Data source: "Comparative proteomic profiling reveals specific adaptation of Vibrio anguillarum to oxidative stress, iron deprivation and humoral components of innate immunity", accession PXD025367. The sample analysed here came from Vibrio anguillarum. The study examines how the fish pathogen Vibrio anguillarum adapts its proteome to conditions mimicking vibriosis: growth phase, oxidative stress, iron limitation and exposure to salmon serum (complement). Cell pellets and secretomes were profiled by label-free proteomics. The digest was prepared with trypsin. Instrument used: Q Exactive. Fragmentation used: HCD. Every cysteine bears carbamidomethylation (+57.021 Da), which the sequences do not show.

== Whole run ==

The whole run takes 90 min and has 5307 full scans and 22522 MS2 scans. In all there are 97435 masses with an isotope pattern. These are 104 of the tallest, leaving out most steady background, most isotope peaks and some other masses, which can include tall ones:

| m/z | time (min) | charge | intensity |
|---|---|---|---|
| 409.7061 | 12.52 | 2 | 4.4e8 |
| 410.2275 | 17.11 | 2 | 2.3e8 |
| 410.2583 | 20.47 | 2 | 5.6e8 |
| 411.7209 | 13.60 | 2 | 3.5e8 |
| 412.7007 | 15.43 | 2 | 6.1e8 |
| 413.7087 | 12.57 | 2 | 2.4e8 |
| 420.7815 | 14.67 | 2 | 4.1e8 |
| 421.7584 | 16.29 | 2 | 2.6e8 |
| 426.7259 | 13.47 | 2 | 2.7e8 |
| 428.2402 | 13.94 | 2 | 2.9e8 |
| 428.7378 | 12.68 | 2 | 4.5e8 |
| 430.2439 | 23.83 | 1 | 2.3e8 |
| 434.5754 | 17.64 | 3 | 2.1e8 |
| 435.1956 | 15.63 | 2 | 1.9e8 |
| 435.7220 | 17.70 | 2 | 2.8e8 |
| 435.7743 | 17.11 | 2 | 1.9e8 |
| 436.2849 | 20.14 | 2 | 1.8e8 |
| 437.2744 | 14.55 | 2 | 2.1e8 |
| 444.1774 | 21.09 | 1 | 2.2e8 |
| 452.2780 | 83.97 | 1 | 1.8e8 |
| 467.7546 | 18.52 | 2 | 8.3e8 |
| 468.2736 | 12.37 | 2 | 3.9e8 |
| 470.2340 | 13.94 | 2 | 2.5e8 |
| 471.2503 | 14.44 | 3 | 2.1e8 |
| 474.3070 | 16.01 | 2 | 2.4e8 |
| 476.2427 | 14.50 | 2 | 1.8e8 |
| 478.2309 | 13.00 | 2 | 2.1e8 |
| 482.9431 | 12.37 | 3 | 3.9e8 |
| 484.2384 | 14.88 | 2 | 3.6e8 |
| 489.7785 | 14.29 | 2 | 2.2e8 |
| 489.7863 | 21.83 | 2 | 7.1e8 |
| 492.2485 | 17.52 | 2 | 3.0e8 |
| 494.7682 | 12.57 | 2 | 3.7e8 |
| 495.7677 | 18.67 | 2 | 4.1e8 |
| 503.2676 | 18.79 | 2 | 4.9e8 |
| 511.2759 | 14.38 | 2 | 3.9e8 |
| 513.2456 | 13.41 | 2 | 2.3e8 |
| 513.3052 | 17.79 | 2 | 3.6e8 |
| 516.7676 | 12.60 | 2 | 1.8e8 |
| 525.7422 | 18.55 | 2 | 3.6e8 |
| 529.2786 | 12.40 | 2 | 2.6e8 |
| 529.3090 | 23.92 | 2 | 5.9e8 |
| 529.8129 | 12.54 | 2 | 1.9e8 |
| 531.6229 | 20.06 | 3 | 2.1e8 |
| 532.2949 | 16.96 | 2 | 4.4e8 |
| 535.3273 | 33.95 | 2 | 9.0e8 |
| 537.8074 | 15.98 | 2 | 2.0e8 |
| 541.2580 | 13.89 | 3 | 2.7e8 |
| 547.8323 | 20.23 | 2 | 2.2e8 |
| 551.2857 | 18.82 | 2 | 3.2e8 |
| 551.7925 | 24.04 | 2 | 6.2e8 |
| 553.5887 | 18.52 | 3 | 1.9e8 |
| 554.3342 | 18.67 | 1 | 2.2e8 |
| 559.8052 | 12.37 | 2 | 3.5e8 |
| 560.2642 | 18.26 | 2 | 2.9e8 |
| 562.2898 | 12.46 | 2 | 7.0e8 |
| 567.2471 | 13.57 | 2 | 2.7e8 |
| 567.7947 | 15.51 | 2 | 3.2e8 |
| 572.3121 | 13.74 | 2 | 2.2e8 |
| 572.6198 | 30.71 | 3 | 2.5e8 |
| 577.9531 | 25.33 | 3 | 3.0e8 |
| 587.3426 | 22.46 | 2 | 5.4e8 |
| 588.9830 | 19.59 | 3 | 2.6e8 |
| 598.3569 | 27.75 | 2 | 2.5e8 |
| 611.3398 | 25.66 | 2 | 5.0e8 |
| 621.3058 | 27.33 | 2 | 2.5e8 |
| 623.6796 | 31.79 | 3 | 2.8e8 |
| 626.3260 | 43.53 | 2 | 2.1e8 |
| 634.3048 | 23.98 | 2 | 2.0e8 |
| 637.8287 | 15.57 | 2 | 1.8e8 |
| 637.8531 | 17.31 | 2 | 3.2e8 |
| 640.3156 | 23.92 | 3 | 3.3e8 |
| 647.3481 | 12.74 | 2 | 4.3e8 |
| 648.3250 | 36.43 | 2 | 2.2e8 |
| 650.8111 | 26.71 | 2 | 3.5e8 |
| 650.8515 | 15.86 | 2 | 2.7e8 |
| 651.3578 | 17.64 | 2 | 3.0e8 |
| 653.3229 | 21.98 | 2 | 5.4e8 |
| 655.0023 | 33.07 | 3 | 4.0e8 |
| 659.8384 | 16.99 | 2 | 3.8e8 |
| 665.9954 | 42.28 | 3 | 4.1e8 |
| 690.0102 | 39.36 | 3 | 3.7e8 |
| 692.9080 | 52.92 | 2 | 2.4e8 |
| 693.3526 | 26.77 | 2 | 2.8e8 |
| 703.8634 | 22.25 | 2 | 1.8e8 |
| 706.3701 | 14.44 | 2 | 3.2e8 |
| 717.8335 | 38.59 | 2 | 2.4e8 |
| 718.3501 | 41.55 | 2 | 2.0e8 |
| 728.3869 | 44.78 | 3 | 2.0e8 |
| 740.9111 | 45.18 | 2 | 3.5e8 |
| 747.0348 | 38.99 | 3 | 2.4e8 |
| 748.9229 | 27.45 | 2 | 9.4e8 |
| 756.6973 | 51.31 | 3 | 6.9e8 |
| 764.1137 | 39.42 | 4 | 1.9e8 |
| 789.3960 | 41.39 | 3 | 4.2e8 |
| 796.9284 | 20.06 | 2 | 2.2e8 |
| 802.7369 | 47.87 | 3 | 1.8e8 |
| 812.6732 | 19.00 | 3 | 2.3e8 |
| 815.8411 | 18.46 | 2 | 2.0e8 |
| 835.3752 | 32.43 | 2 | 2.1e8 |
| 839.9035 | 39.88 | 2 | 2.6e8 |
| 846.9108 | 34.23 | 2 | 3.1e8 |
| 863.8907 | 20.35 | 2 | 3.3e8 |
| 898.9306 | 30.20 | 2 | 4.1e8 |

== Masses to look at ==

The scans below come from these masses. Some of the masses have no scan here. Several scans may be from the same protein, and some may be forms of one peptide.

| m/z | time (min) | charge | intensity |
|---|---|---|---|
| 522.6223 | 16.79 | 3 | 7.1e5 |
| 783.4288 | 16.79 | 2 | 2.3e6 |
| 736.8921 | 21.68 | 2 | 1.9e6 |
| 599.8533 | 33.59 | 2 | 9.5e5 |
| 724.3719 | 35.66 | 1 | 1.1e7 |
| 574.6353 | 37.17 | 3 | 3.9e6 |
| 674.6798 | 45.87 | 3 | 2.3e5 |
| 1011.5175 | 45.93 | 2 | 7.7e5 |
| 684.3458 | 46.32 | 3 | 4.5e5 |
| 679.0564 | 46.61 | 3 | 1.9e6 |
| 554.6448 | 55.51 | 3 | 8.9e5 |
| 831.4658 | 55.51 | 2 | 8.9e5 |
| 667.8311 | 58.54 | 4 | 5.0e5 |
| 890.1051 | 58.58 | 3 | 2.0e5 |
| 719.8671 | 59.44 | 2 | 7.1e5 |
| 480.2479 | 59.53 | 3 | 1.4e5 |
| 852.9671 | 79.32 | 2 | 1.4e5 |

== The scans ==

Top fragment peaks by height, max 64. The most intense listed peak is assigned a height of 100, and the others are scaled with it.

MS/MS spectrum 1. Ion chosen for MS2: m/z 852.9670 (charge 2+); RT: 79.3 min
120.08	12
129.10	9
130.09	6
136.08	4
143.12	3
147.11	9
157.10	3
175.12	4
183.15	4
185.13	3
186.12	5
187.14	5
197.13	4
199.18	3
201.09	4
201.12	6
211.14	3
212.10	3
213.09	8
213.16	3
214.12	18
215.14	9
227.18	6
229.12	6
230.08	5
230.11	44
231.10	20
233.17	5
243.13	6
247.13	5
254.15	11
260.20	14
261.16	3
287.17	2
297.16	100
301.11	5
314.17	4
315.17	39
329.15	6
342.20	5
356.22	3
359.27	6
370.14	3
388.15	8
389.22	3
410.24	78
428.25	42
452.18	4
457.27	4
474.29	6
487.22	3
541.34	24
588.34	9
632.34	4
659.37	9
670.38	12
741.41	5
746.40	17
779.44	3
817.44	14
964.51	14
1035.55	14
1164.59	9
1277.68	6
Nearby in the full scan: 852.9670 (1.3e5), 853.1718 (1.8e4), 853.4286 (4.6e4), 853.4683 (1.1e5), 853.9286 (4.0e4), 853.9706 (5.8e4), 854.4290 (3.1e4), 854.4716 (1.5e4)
Annotated peaks: y1 +K 147.11 | y2 +L 260.20 | y3 +V 359.27 | y4 +D 474.29 | y5 +N 588.34 | y6 +A 659.37 | y7 +S 746.40 | y8 +A 817.44 | y9 +F 964.51 | y10 +A 1035.55 | y11 +E 1164.59 | y12 +L 1277.68 | b2 +(+43.01)-GI 214.12 | b3 +T 315.17 | b4 +L 428.25 | b5 +L 541.34 | b6 +E 670.38 | b7 +A 741.41 | y1-H2O 129.10 | y1-NH3 130.09 | y4-NH3 457.27 | b3-H2O 297.16 | b4-H2O 410.24 | a2 186.12 | a3 287.17 | IT-CO internal 187.14 | IT-H2O internal 197.13 | LL-CO internal 199.18 | EA internal 201.09 | ASA-H2O internal 212.10 | VL internal 213.16 | IT internal 215.14 | LL internal 227.18 | ND internal 230.08 | ASA internal 230.11 | LE internal 243.13 | AND internal 301.11 | LEA internal 314.17 | NDV internal 329.15 | LLE internal 356.22 | SAND internal 388.15 | Imm-F 120.08
Putative peptide: (+43.01)-GITLLEAFASANDVLK - 90%
From: Cell division protein FtsZ (ftsZ, A0A191W611)

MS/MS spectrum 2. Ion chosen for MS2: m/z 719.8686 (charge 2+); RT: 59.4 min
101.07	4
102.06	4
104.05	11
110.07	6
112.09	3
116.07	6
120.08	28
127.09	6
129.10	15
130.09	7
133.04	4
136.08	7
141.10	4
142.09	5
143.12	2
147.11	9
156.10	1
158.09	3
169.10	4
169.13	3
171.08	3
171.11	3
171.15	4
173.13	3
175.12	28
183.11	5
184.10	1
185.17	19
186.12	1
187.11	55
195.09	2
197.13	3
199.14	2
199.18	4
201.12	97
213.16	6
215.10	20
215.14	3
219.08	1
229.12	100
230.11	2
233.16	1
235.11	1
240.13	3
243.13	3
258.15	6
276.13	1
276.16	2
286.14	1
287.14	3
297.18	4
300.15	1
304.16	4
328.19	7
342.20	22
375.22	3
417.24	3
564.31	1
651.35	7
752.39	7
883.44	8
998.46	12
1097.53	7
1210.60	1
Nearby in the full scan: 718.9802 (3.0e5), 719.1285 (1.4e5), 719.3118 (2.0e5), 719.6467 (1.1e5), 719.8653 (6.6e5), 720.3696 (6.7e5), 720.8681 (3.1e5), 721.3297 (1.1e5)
Annotated peaks: y1 +R 175.12 | y2 +E 304.16 | y3 +I 417.24 | y4 +F 564.31 | y5 +S 651.35 | y6 +T 752.39 | y7 +M 883.44 | y8 +D 998.46 | y9 +V 1097.53 | b2 +DL 229.12 | b3 +I 342.20 | y1-NH3 158.09 | y2-NH3 287.14 | a2 201.12 | IV-CO internal 185.17 | VD-CO internal 187.11 | IV internal 213.16 | VD internal 215.10 | IE-CO internal 215.14 | SF internal 235.11 | IE internal 243.13 | IVD internal 328.19 | Imm-E 102.06 | Imm-M 104.05 | Imm-R-NH3 112.09 | Imm-F 120.08
Putative peptide: DLIVDMTSFIER - 99%
From: Succinate dehydrogenase iron-sulfur subunit (EAY07_07785, A0AAW4AGN7)

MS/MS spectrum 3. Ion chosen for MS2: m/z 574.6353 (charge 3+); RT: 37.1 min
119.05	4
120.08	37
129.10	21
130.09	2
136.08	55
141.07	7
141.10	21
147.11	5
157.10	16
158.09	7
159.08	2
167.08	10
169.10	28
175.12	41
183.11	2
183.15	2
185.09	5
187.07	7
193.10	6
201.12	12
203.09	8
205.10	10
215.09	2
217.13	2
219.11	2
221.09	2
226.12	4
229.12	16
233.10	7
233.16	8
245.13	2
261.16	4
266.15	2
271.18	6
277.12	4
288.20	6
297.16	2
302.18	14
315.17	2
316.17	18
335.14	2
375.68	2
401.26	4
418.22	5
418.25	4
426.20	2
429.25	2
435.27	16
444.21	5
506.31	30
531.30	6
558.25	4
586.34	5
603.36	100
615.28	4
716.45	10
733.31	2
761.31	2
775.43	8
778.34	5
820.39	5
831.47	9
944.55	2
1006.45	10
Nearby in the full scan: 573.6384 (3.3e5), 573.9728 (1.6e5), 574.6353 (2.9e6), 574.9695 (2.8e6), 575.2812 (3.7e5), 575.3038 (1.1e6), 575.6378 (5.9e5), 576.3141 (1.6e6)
Annotated peaks: y1 +R 175.12 | y2 +L 288.20 | y3 +F 435.27 | y4 +A 506.31 | y5 +P 603.36 | y5++ 302.18 | y6 +I 716.45 | y7 +D 831.47 | y8 +L 944.55 | b2 +AD 187.07 | b3 +K 315.17 | b4 +E 444.21 | b5 +N 558.25 | b6 +G 615.28 | b7 +Y 778.34 | b9 +LD 1006.45 | y1-NH3 158.09 | y2-NH3 271.18 | y3-NH3 418.25 | y5-NH3 586.34 | b3-H2O 297.16 | b4-H2O 426.20 | b7-NH3 761.31 | a2 159.08 | PA-CO internal 141.10 | PA internal 169.10 | GY-CO internal 193.10 | LD-CO internal 201.12 | AF internal 219.11 | GY internal 221.09 | LD internal 229.12 | FL-CO internal 233.16 | FL internal 261.16 | PAF internal 316.17 | NGY internal 335.14 | IPAF internal 429.25 | Imm-F 120.08 | Imm-Y 136.08
Putative peptide: ADKENGYLDIPAFLR - 99%
From: Cell division protein FtsZ (ftsZ, A0A191W611)

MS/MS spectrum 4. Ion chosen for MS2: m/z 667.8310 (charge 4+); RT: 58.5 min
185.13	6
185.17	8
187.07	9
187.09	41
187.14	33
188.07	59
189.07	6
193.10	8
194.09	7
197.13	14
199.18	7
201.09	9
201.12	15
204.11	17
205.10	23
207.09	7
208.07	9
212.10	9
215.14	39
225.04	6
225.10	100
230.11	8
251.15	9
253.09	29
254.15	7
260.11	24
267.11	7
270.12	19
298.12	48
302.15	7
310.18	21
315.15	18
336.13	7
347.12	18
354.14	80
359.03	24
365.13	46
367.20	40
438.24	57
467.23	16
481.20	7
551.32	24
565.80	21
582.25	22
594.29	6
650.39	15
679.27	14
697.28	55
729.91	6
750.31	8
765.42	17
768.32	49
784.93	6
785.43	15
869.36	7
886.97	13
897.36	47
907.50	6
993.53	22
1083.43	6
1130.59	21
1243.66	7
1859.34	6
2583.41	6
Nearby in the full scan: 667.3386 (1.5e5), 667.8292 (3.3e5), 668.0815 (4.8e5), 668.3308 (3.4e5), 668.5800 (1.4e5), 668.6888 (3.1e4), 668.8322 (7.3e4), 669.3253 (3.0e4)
Annotated peaks: y2 +YK 310.18 | y3 +G 367.20 | y4 +A 438.24 | y5 +I 551.32 | y6 +V 650.39 | y7 +D 765.42 | y9 +DL 993.53 | y10 +H 1130.59 | y10++ 565.80 | y11 +L 1243.66 | b2 +SH 225.10 | b3 +E 354.14 | b4 +L 467.23 | b5 +D 582.25 | b6 +D 697.28 | b7 +A 768.32 | b8 +E 897.36 | b9 +W 1083.43 | y14-NH3++ 784.93 | b2-H2O 207.09 | b3-H2O 336.13 | b6-H2O 679.27 | b7-H2O 750.31 | IA internal 185.13 | DA internal 187.07 | TL-CO internal 187.14 | TL-H2O internal 197.13 | AE internal 201.09 | QT-H2O internal 212.10 | TL internal 215.14 | QT internal 230.11 | LH internal 251.15 | HD internal 253.09 | HE internal 267.11 | WQ internal 315.15 | HDLD internal 481.20
Putative peptide: SHELDDAEWQTLLHDLDVIAGYK - 99%
From: YjbH domain-containing protein (PL14_07225, A0ABD4QTD6)

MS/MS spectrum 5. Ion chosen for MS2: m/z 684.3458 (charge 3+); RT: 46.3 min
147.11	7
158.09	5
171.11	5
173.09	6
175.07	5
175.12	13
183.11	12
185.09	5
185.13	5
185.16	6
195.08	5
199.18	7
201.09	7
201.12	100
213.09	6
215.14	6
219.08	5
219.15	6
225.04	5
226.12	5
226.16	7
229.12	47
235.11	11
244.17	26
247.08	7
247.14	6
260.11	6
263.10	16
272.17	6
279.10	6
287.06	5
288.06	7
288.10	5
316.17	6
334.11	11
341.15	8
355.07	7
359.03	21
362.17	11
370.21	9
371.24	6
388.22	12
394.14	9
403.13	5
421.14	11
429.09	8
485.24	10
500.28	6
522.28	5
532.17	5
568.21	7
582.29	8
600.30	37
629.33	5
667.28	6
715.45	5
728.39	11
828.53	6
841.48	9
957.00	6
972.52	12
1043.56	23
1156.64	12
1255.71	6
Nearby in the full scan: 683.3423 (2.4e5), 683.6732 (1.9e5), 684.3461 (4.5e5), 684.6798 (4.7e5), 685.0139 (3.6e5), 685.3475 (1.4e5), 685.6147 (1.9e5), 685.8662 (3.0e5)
Annotated peaks: y1 +K 147.11 | y2 +P 244.17 | y4 +GS 388.22 | y6 +PD 600.30 | y7 +K 728.39 | y8 +L 841.48 | y9 +M 972.52 | y10 +A 1043.56 | y10++ 522.28 | y11 +I 1156.64 | y12 +V 1255.71 | b2 +VE 229.12 | y2-H2O 226.16 | y4-H2O 370.21 | y5-H2O 485.24 | y6-H2O 582.29 | a2 201.12 | SS internal 175.07 | SP internal 185.09 | IA internal 185.13 | PD internal 213.09 | SM internal 219.08 | FV-CO internal 219.15 | DF-CO internal 235.11 | MD internal 247.08 | FV internal 247.14 | DF internal 263.10 | IAM internal 316.17 | SMD internal 334.11 | DFV internal 362.17 | MDF internal 394.14 | SSMD internal 421.14
Putative peptide: VESSMDFVIAMLKPDGSPK - 99%
From: Succinate dehydrogenase iron-sulfur subunit (EAY07_07785, A0AAW4AGN7)

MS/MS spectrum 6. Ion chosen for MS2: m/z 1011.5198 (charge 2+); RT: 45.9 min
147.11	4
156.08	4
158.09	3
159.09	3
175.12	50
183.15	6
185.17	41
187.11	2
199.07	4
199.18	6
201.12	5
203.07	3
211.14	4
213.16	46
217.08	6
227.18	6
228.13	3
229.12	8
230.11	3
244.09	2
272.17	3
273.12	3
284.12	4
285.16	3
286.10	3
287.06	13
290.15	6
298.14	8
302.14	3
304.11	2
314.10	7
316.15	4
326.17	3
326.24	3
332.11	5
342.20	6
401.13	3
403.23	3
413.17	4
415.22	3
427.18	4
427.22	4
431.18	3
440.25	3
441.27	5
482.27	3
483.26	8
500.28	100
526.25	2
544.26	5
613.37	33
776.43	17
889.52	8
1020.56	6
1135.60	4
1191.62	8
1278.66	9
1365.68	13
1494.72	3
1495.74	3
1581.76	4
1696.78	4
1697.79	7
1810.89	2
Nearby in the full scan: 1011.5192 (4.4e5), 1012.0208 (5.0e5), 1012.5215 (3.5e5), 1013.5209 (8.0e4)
Annotated peaks: y1 +R 175.12 | y2 +D 290.15 | y3 +L 403.23 | y4 +P 500.28 | y5 +L 613.37 | y6 +Y 776.43 | y7 +L 889.52 | y8 +M 1020.56 | y10 +GN 1191.62 | y11 +S 1278.66 | y12 +S 1365.68 | y13 +E 1494.72 | y14 +S 1581.76 | y15 +D 1696.78 | b2 +VL 213.16 | b3 +I 326.24 | b4 +D 441.27 | y1-NH3 158.09 | y2-NH3 273.12 | y4-H2O 482.27 | y4-NH3 483.26 | a2 185.17 | LP-CO internal 183.15 | SE-H2O internal 199.07 | LI-CO internal 199.18 | ID-CO internal 201.12 | DS internal 203.07 | LP internal 211.14 | SE internal 217.08 | LI internal 227.18 | ID internal 229.12 | SES-H2O internal 286.10 | IDS-H2O internal 298.14 | SES internal 304.11 | DSE-H2O internal 314.10 | IDS internal 316.15 | PLD internal 326.17 | DSE internal 332.11 | LID internal 342.20 | y13 13C 1495.74 | y15 13C 1697.79
Putative peptide: VLIDSESSGNMLYLPLDR - 99%
From: Protein HflK (hflK, A0ABR9ZBD9)

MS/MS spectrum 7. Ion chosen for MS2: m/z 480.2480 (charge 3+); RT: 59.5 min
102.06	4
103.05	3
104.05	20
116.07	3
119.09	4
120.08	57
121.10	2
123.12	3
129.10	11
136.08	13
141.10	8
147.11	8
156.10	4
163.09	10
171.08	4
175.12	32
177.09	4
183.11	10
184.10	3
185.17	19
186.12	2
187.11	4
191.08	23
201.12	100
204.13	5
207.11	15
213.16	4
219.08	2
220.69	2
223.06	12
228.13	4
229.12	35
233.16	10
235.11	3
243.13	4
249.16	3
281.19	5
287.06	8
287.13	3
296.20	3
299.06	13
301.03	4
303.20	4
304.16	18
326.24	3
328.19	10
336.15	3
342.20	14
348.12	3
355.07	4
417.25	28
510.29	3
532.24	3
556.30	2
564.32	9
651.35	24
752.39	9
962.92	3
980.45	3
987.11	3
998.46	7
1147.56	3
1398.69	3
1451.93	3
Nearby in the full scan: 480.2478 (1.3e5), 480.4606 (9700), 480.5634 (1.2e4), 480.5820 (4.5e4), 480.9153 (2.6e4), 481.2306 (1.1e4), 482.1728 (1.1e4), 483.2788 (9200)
The same neutral mass as scan 2, in a different charge state and at about the same time. The peaks in common include that scan's b3, y1, y2, y3, y4, y5, y6 and y8.
Annotated peaks: y1 +R 175.12 | y2 +E 304.16 | y3 +I 417.25 | y4 +F 564.32 | y5 +S 651.35 | y6 +T 752.39 | y8 +DM 998.46 | b2 +DL 229.12 | b3 +I 342.20 | b5 +VD 556.30 | y2-NH3 287.13 | y8-H2O 980.45 | a2 201.12 | IV-CO internal 185.17 | SF-CO internal 207.11 | IV internal 213.16 | SF internal 235.11 | IE internal 243.13 | LIV internal 326.24 | IVD internal 328.19 | TSF internal 336.15 | DMT internal 348.12 | Imm-E 102.06 | Imm-M 104.05 | Imm-F 120.08
Putative peptide: DLIVDMTSFIER - 99%
From: Succinate dehydrogenase iron-sulfur subunit (EAY07_07785, A0AAW4AGN7)

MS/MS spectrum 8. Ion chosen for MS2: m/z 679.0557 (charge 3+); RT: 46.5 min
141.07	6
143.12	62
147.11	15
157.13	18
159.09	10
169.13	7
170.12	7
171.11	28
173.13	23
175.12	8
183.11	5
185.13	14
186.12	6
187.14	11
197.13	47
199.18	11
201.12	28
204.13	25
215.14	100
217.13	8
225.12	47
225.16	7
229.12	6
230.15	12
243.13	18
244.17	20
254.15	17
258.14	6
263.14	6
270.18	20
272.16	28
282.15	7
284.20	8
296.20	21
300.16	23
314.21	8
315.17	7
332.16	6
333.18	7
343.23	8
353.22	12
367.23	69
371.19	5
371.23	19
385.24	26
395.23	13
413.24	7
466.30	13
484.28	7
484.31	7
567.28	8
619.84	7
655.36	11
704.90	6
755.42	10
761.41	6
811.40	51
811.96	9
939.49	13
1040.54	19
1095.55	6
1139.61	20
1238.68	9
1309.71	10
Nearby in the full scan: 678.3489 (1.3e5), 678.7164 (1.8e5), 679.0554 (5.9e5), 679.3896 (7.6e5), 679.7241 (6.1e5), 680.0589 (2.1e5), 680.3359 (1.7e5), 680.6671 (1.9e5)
Annotated peaks: y1 +K 147.11 | y2 +G 204.13 | y3 +E 333.18 | y5 +SF 567.28 | y7 +PF 811.40 | y8 +K 939.49 | y9 +T 1040.54 | y10 +V 1139.61 | y11 +V 1238.68 | y11++ 619.84 | y12 +A 1309.71 | y12++ 655.36 | y13++ +V 704.90 | y14++ +T 755.42 | y15++ +L 811.96 | b2 +EL 243.13 | b3 +G 300.16 | b4 +I 413.24 | y2-H2O 186.12 | y3-H2O 315.17 | b2-H2O 225.12 | b3-H2O 282.15 | b4-H2O 395.23 | a2 215.14 | a3 272.16 | a4 385.24 | LG-CO internal 143.12 | LG internal 171.11 | TV-CO internal 173.13 | TV-H2O internal 183.11 | TV internal 201.12 | TK internal 230.15 | VAV internal 270.18 | LGI internal 284.20 | LTV-H2O internal 296.20 | LTV internal 314.21 | PFS internal 332.16 | TVAV internal 371.23
Putative peptide: ELGILTVAVVTKPFSFEGK - 99%
From: Cell division protein FtsZ (ftsZ, A0A191W611)

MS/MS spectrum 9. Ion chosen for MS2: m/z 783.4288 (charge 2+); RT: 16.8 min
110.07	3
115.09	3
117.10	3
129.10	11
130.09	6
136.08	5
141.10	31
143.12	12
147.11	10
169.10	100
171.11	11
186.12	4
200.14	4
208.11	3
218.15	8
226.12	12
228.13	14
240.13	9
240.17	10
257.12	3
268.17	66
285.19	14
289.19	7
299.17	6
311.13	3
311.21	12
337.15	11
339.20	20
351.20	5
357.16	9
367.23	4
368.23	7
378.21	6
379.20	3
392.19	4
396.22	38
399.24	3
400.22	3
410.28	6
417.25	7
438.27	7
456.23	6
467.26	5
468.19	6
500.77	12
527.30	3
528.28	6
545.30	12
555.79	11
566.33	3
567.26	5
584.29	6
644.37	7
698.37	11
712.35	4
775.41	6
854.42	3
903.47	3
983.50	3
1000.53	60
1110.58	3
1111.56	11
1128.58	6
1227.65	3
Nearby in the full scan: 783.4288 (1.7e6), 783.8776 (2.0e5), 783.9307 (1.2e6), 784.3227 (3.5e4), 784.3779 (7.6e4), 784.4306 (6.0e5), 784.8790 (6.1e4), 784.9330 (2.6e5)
Annotated peaks: y1 +K 147.11 | y2 +A 218.15 | y3 +A 289.19 | y4 +Q 417.25 | y5 +Q 545.30 | y6 +V 644.37 | y7 +M 775.41 | y8 +Q 903.47 | y9 +P 1000.53 | y9++ 500.77 | y10 +Q 1128.58 | y11 +V 1227.65 | y13++ +PA 698.37 | b2 +VA 171.11 | b3 +P 268.17 | b4 +A 339.20 | b5 +V 438.27 | b6 +Q 566.33 | y1-H2O 129.10 | y1-NH3 130.09 | y2-H2O 200.14 | y4-H2O 399.24 | y4-NH3 400.22 | y5-NH3 528.28 | y9-NH3 983.50 | y10-NH3 1111.56 | a2 143.12 | a3 240.17 | a4 311.21 | a5 410.28 | AP-CO internal 141.10 | AP internal 169.10 | QP internal 226.12 | VQ internal 228.13 | APA internal 240.13 | QQ internal 257.12 | AVQ internal 299.17 | PQM internal 357.16 | PAVQ internal 396.22 | PQMV internal 456.23 | PQMVQ internal 584.29 | PQMVQQ internal 712.35
Putative peptide: VAPAVQPQMVQQAAK - 99%
From: Cell division protein FtsZ (ftsZ, A0A191W611)

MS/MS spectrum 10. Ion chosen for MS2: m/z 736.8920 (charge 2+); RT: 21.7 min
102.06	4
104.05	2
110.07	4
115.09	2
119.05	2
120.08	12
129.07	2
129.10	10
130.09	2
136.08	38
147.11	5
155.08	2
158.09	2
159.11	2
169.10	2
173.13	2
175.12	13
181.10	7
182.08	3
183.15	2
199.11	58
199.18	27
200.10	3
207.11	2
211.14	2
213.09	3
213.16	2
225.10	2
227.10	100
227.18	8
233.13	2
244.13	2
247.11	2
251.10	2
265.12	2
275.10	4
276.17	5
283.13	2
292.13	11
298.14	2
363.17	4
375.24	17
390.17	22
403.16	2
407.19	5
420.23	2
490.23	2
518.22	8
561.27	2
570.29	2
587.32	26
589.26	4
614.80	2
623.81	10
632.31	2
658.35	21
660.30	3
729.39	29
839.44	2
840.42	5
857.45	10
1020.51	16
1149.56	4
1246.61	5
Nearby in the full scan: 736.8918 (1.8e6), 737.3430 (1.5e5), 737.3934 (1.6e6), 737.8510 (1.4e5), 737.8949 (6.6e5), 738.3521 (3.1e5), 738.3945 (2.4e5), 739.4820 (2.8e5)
Annotated peaks: y1 +R 175.12 | y2 +T 276.17 | y3 +V 375.24 | y5 +PD 587.32 | y6 +A 658.35 | y7 +A 729.39 | y8 +Q 857.45 | y9 +Y 1020.51 | y10 +E 1149.56 | y11 +P 1246.61 | y11++ 623.81 | b2 +LL 227.18 | y1-NH3 158.09 | y5-NH3 570.29 | y8-H2O 839.44 | y8-NH3 840.42 | y8-H2O++ 420.23 | y11-H2O++ 614.80 | a2 199.18 | AP internal 169.10 | LP-CO internal 183.15 | PE-CO internal 199.11 | QA internal 200.10 | LP internal 211.14 | PD internal 213.09 | PE internal 227.10 | YQ internal 292.13 | YQA internal 363.17 | PEY internal 390.17 | PEYQ internal 518.22 | PEYQA internal 589.26 | PEYQAA internal 660.30 | Imm-E 102.06 | Imm-Y 136.08
Putative peptide: LLPEYQAAPDVTR - 99%
From: Protein HflK (hflK, A0ABR9ZBD9)

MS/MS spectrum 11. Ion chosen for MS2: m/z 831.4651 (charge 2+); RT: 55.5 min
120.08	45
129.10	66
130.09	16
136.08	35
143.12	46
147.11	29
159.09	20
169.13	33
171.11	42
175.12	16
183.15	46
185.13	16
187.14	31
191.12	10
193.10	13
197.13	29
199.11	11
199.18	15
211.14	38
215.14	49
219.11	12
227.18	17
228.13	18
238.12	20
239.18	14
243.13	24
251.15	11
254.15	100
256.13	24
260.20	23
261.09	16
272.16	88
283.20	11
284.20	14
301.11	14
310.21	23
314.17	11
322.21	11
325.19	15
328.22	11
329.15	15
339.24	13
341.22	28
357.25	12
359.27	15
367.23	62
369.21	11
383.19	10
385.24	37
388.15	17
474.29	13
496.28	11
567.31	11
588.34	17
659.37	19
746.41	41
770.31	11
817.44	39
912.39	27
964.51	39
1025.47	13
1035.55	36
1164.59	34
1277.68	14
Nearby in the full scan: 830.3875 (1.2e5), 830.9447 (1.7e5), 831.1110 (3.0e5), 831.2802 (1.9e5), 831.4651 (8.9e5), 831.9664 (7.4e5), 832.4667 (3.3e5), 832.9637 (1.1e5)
Compared with scan 1, the neutral mass is about 43.00 Da lighter. Recurring here: that scan's y5, y6, y7, y8, y9, y10, y11 and y12. Shifted by that mass: scan 1's b2 to 171.11, b3 to 272.16, b4 to 385.24.
Annotated peaks: y1 +K 147.11 | y2 +L 260.20 | y3 +V 359.27 | y4 +D 474.29 | y5 +N 588.34 | y6 +A 659.37 | y7 +S 746.41 | y8 +A 817.44 | y9 +F 964.51 | y10 +A 1035.55 | y11 +E 1164.59 | y12 +L 1277.68 | b2 +GI 171.11 | b3 +T 272.16 | b4 +L 385.24 | y1-H2O 129.10 | y1-NH3 130.09 | b3-H2O 254.15 | b4-H2O 367.23 | a2 143.12 | a4 357.25 | IT-CO internal 187.14 | AF-CO internal 191.12 | IT-H2O internal 197.13 | LL-CO internal 199.18 | IT internal 215.14 | AF internal 219.11 | LL internal 227.18 | LE internal 243.13 | AND internal 301.11 | ITL-H2O internal 310.21 | LEA internal 314.17 | ITL internal 328.22 | NDV internal 329.15 | SAND internal 388.15 | Imm-F 120.08
Putative peptide: GITLLEAFASANDVLK - 99%
From: Cell division protein FtsZ (ftsZ, A0A191W611)

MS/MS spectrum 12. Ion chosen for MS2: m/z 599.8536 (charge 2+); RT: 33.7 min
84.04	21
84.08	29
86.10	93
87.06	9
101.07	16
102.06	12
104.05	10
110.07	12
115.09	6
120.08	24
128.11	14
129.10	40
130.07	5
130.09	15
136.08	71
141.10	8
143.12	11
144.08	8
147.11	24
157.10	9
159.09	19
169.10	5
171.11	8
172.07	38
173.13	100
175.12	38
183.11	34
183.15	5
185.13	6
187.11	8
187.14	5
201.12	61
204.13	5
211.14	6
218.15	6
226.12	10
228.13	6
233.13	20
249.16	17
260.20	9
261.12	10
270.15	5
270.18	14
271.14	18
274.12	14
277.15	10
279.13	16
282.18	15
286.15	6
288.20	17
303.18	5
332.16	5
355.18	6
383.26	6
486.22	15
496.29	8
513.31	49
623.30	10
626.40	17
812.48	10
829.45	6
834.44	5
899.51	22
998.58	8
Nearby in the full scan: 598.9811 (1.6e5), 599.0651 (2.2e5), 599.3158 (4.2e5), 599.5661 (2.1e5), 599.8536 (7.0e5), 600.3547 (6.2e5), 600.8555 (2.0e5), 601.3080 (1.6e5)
Annotated peaks: y1 +R 175.12 | y2 +Q 303.18 | y4 +PI 513.31 | y5 +L 626.40 | y6 +W 812.48 | y7 +S 899.51 | y8 +V 998.58 | b2 +VT 201.12 | y2-NH3 286.15 | y4-NH3 496.29 | b2-H2O 183.11 | b3-H2O 282.18 | a2 173.13 | VS-H2O internal 169.10 | LP-CO internal 183.15 | VS internal 187.11 | LP internal 211.14 | SW internal 274.12 | Imm-Q-NH3 84.04 | Imm-L/I 86.10 | Imm-Q 101.07 | Imm-W 159.09
Putative peptide: VTVSWLPIQR - 99%
From: YjbH domain-containing protein (PL14_07225, A0ABD4QTD6)

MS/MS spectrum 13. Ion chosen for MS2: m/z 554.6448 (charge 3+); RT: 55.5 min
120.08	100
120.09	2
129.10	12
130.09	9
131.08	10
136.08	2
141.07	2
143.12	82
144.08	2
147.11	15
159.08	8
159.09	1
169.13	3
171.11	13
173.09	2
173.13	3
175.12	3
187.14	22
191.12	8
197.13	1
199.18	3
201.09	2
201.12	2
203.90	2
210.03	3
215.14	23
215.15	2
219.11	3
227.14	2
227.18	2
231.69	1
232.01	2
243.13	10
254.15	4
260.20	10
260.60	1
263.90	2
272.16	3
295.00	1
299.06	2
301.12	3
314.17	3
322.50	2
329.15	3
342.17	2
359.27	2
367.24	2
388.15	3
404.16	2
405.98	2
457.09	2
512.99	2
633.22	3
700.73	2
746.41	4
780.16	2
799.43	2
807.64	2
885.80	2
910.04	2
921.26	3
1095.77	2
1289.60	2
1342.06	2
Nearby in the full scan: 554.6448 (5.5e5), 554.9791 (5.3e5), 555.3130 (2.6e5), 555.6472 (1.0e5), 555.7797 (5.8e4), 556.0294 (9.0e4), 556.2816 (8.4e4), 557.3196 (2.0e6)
The same neutral mass as scan 11, at another charge and at about the same time. Recurring here: scan 11's b2, b3, y1, y2, y3 and y7.
Annotated peaks: y1 +K 147.11 | y2 +L 260.20 | y3 +V 359.27 | y7 746.41 | b2 +GI 171.11 | b3 +T 272.16 | y1-H2O 129.10 | y1-NH3 130.09 | y8-H2O 799.43 | b3-H2O 254.15 | b4-H2O 367.24 | a2 143.12 | AS-CO internal 131.08 | AS-H2O internal 141.07 | AS internal 159.08 | EA-CO internal 173.09 | IT-CO internal 187.14 | AF-CO internal 191.12 | IT-H2O internal 197.13 | LL-CO internal 199.18 | EA internal 201.09 | IT internal 215.14 | AF internal 219.11 | LL internal 227.18 | LE internal 243.13 | AND internal 301.12 | LEA internal 314.17 | NDV internal 329.15 | SAND internal 388.15 | Imm-F 120.08
Putative peptide: GITLLEAFASANDVLK - 90%
From: Cell division protein FtsZ (ftsZ, A0A191W611)

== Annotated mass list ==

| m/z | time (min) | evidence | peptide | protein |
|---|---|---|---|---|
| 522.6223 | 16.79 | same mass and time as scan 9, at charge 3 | VAPAVQPQMVQQAAK | ftsZ |
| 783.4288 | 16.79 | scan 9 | VAPAVQPQMVQQAAK | ftsZ |
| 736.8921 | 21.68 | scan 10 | LLPEYQAAPDVTR | hflK |
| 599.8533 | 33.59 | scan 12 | VTVSWLPIQR | YjbH domain-containing protein (A0ABD4QTD6) |
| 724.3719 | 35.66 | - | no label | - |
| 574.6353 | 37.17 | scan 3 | ADKENGYLDIPAFLR | ftsZ |
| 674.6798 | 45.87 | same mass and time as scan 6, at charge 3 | VLIDSESSGNMLYLPLDR | hflK |
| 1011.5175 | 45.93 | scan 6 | VLIDSESSGNMLYLPLDR | hflK |
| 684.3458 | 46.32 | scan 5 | VESSMDFVIAMLKPDGSPK | Succinate dehydrogenase iron-sulfur subunit (A0AAW4AGN7) |
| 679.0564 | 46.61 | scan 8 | ELGILTVAVVTKPFSFEGK | ftsZ |
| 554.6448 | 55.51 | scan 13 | GITLLEAFASANDVLK | ftsZ |
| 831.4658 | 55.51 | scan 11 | GITLLEAFASANDVLK | ftsZ |
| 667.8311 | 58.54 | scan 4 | SHELDDAEWQTLLHDLDVIAGYK | YjbH domain-containing protein (A0ABD4QTD6) |
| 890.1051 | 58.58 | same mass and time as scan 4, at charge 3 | SHELDDAEWQTLLHDLDVIAGYK | YjbH domain-containing protein (A0ABD4QTD6) |
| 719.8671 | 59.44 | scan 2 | DLIVDMTSFIER | Succinate dehydrogenase iron-sulfur subunit (A0AAW4AGN7) |
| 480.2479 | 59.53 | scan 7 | DLIVDMTSFIER | Succinate dehydrogenase iron-sulfur subunit (A0AAW4AGN7) |
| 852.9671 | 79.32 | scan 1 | (+43.01)-GITLLEAFASANDVLK | ftsZ |

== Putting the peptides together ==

- Scans 1, 3, 8, 9, 11 and 13: 4 peptides of Cell division protein FtsZ (ftsZ, A0A191W611). These scans cover residues 123-141, 176-191, 334-348 and 387-401 of its 405 residues.
- Scans 2, 5 and 7: 2 peptides of Succinate dehydrogenase iron-sulfur subunit (EAY07_07785, A0AAW4AGN7). These scans cover residues 102-113 and 230-248 of its 252 residues.
- Scans 4 and 12: 2 peptides of YjbH domain-containing protein (PL14_07225, A0ABD4QTD6). These scans cover residues 315-337 and 697-706 of its 736 residues.
- Scans 6 and 10: 2 peptides of Protein HflK (hflK, A0ABR9ZBD9). These scans cover residues 302-314 and 332-349 of its 397 residues.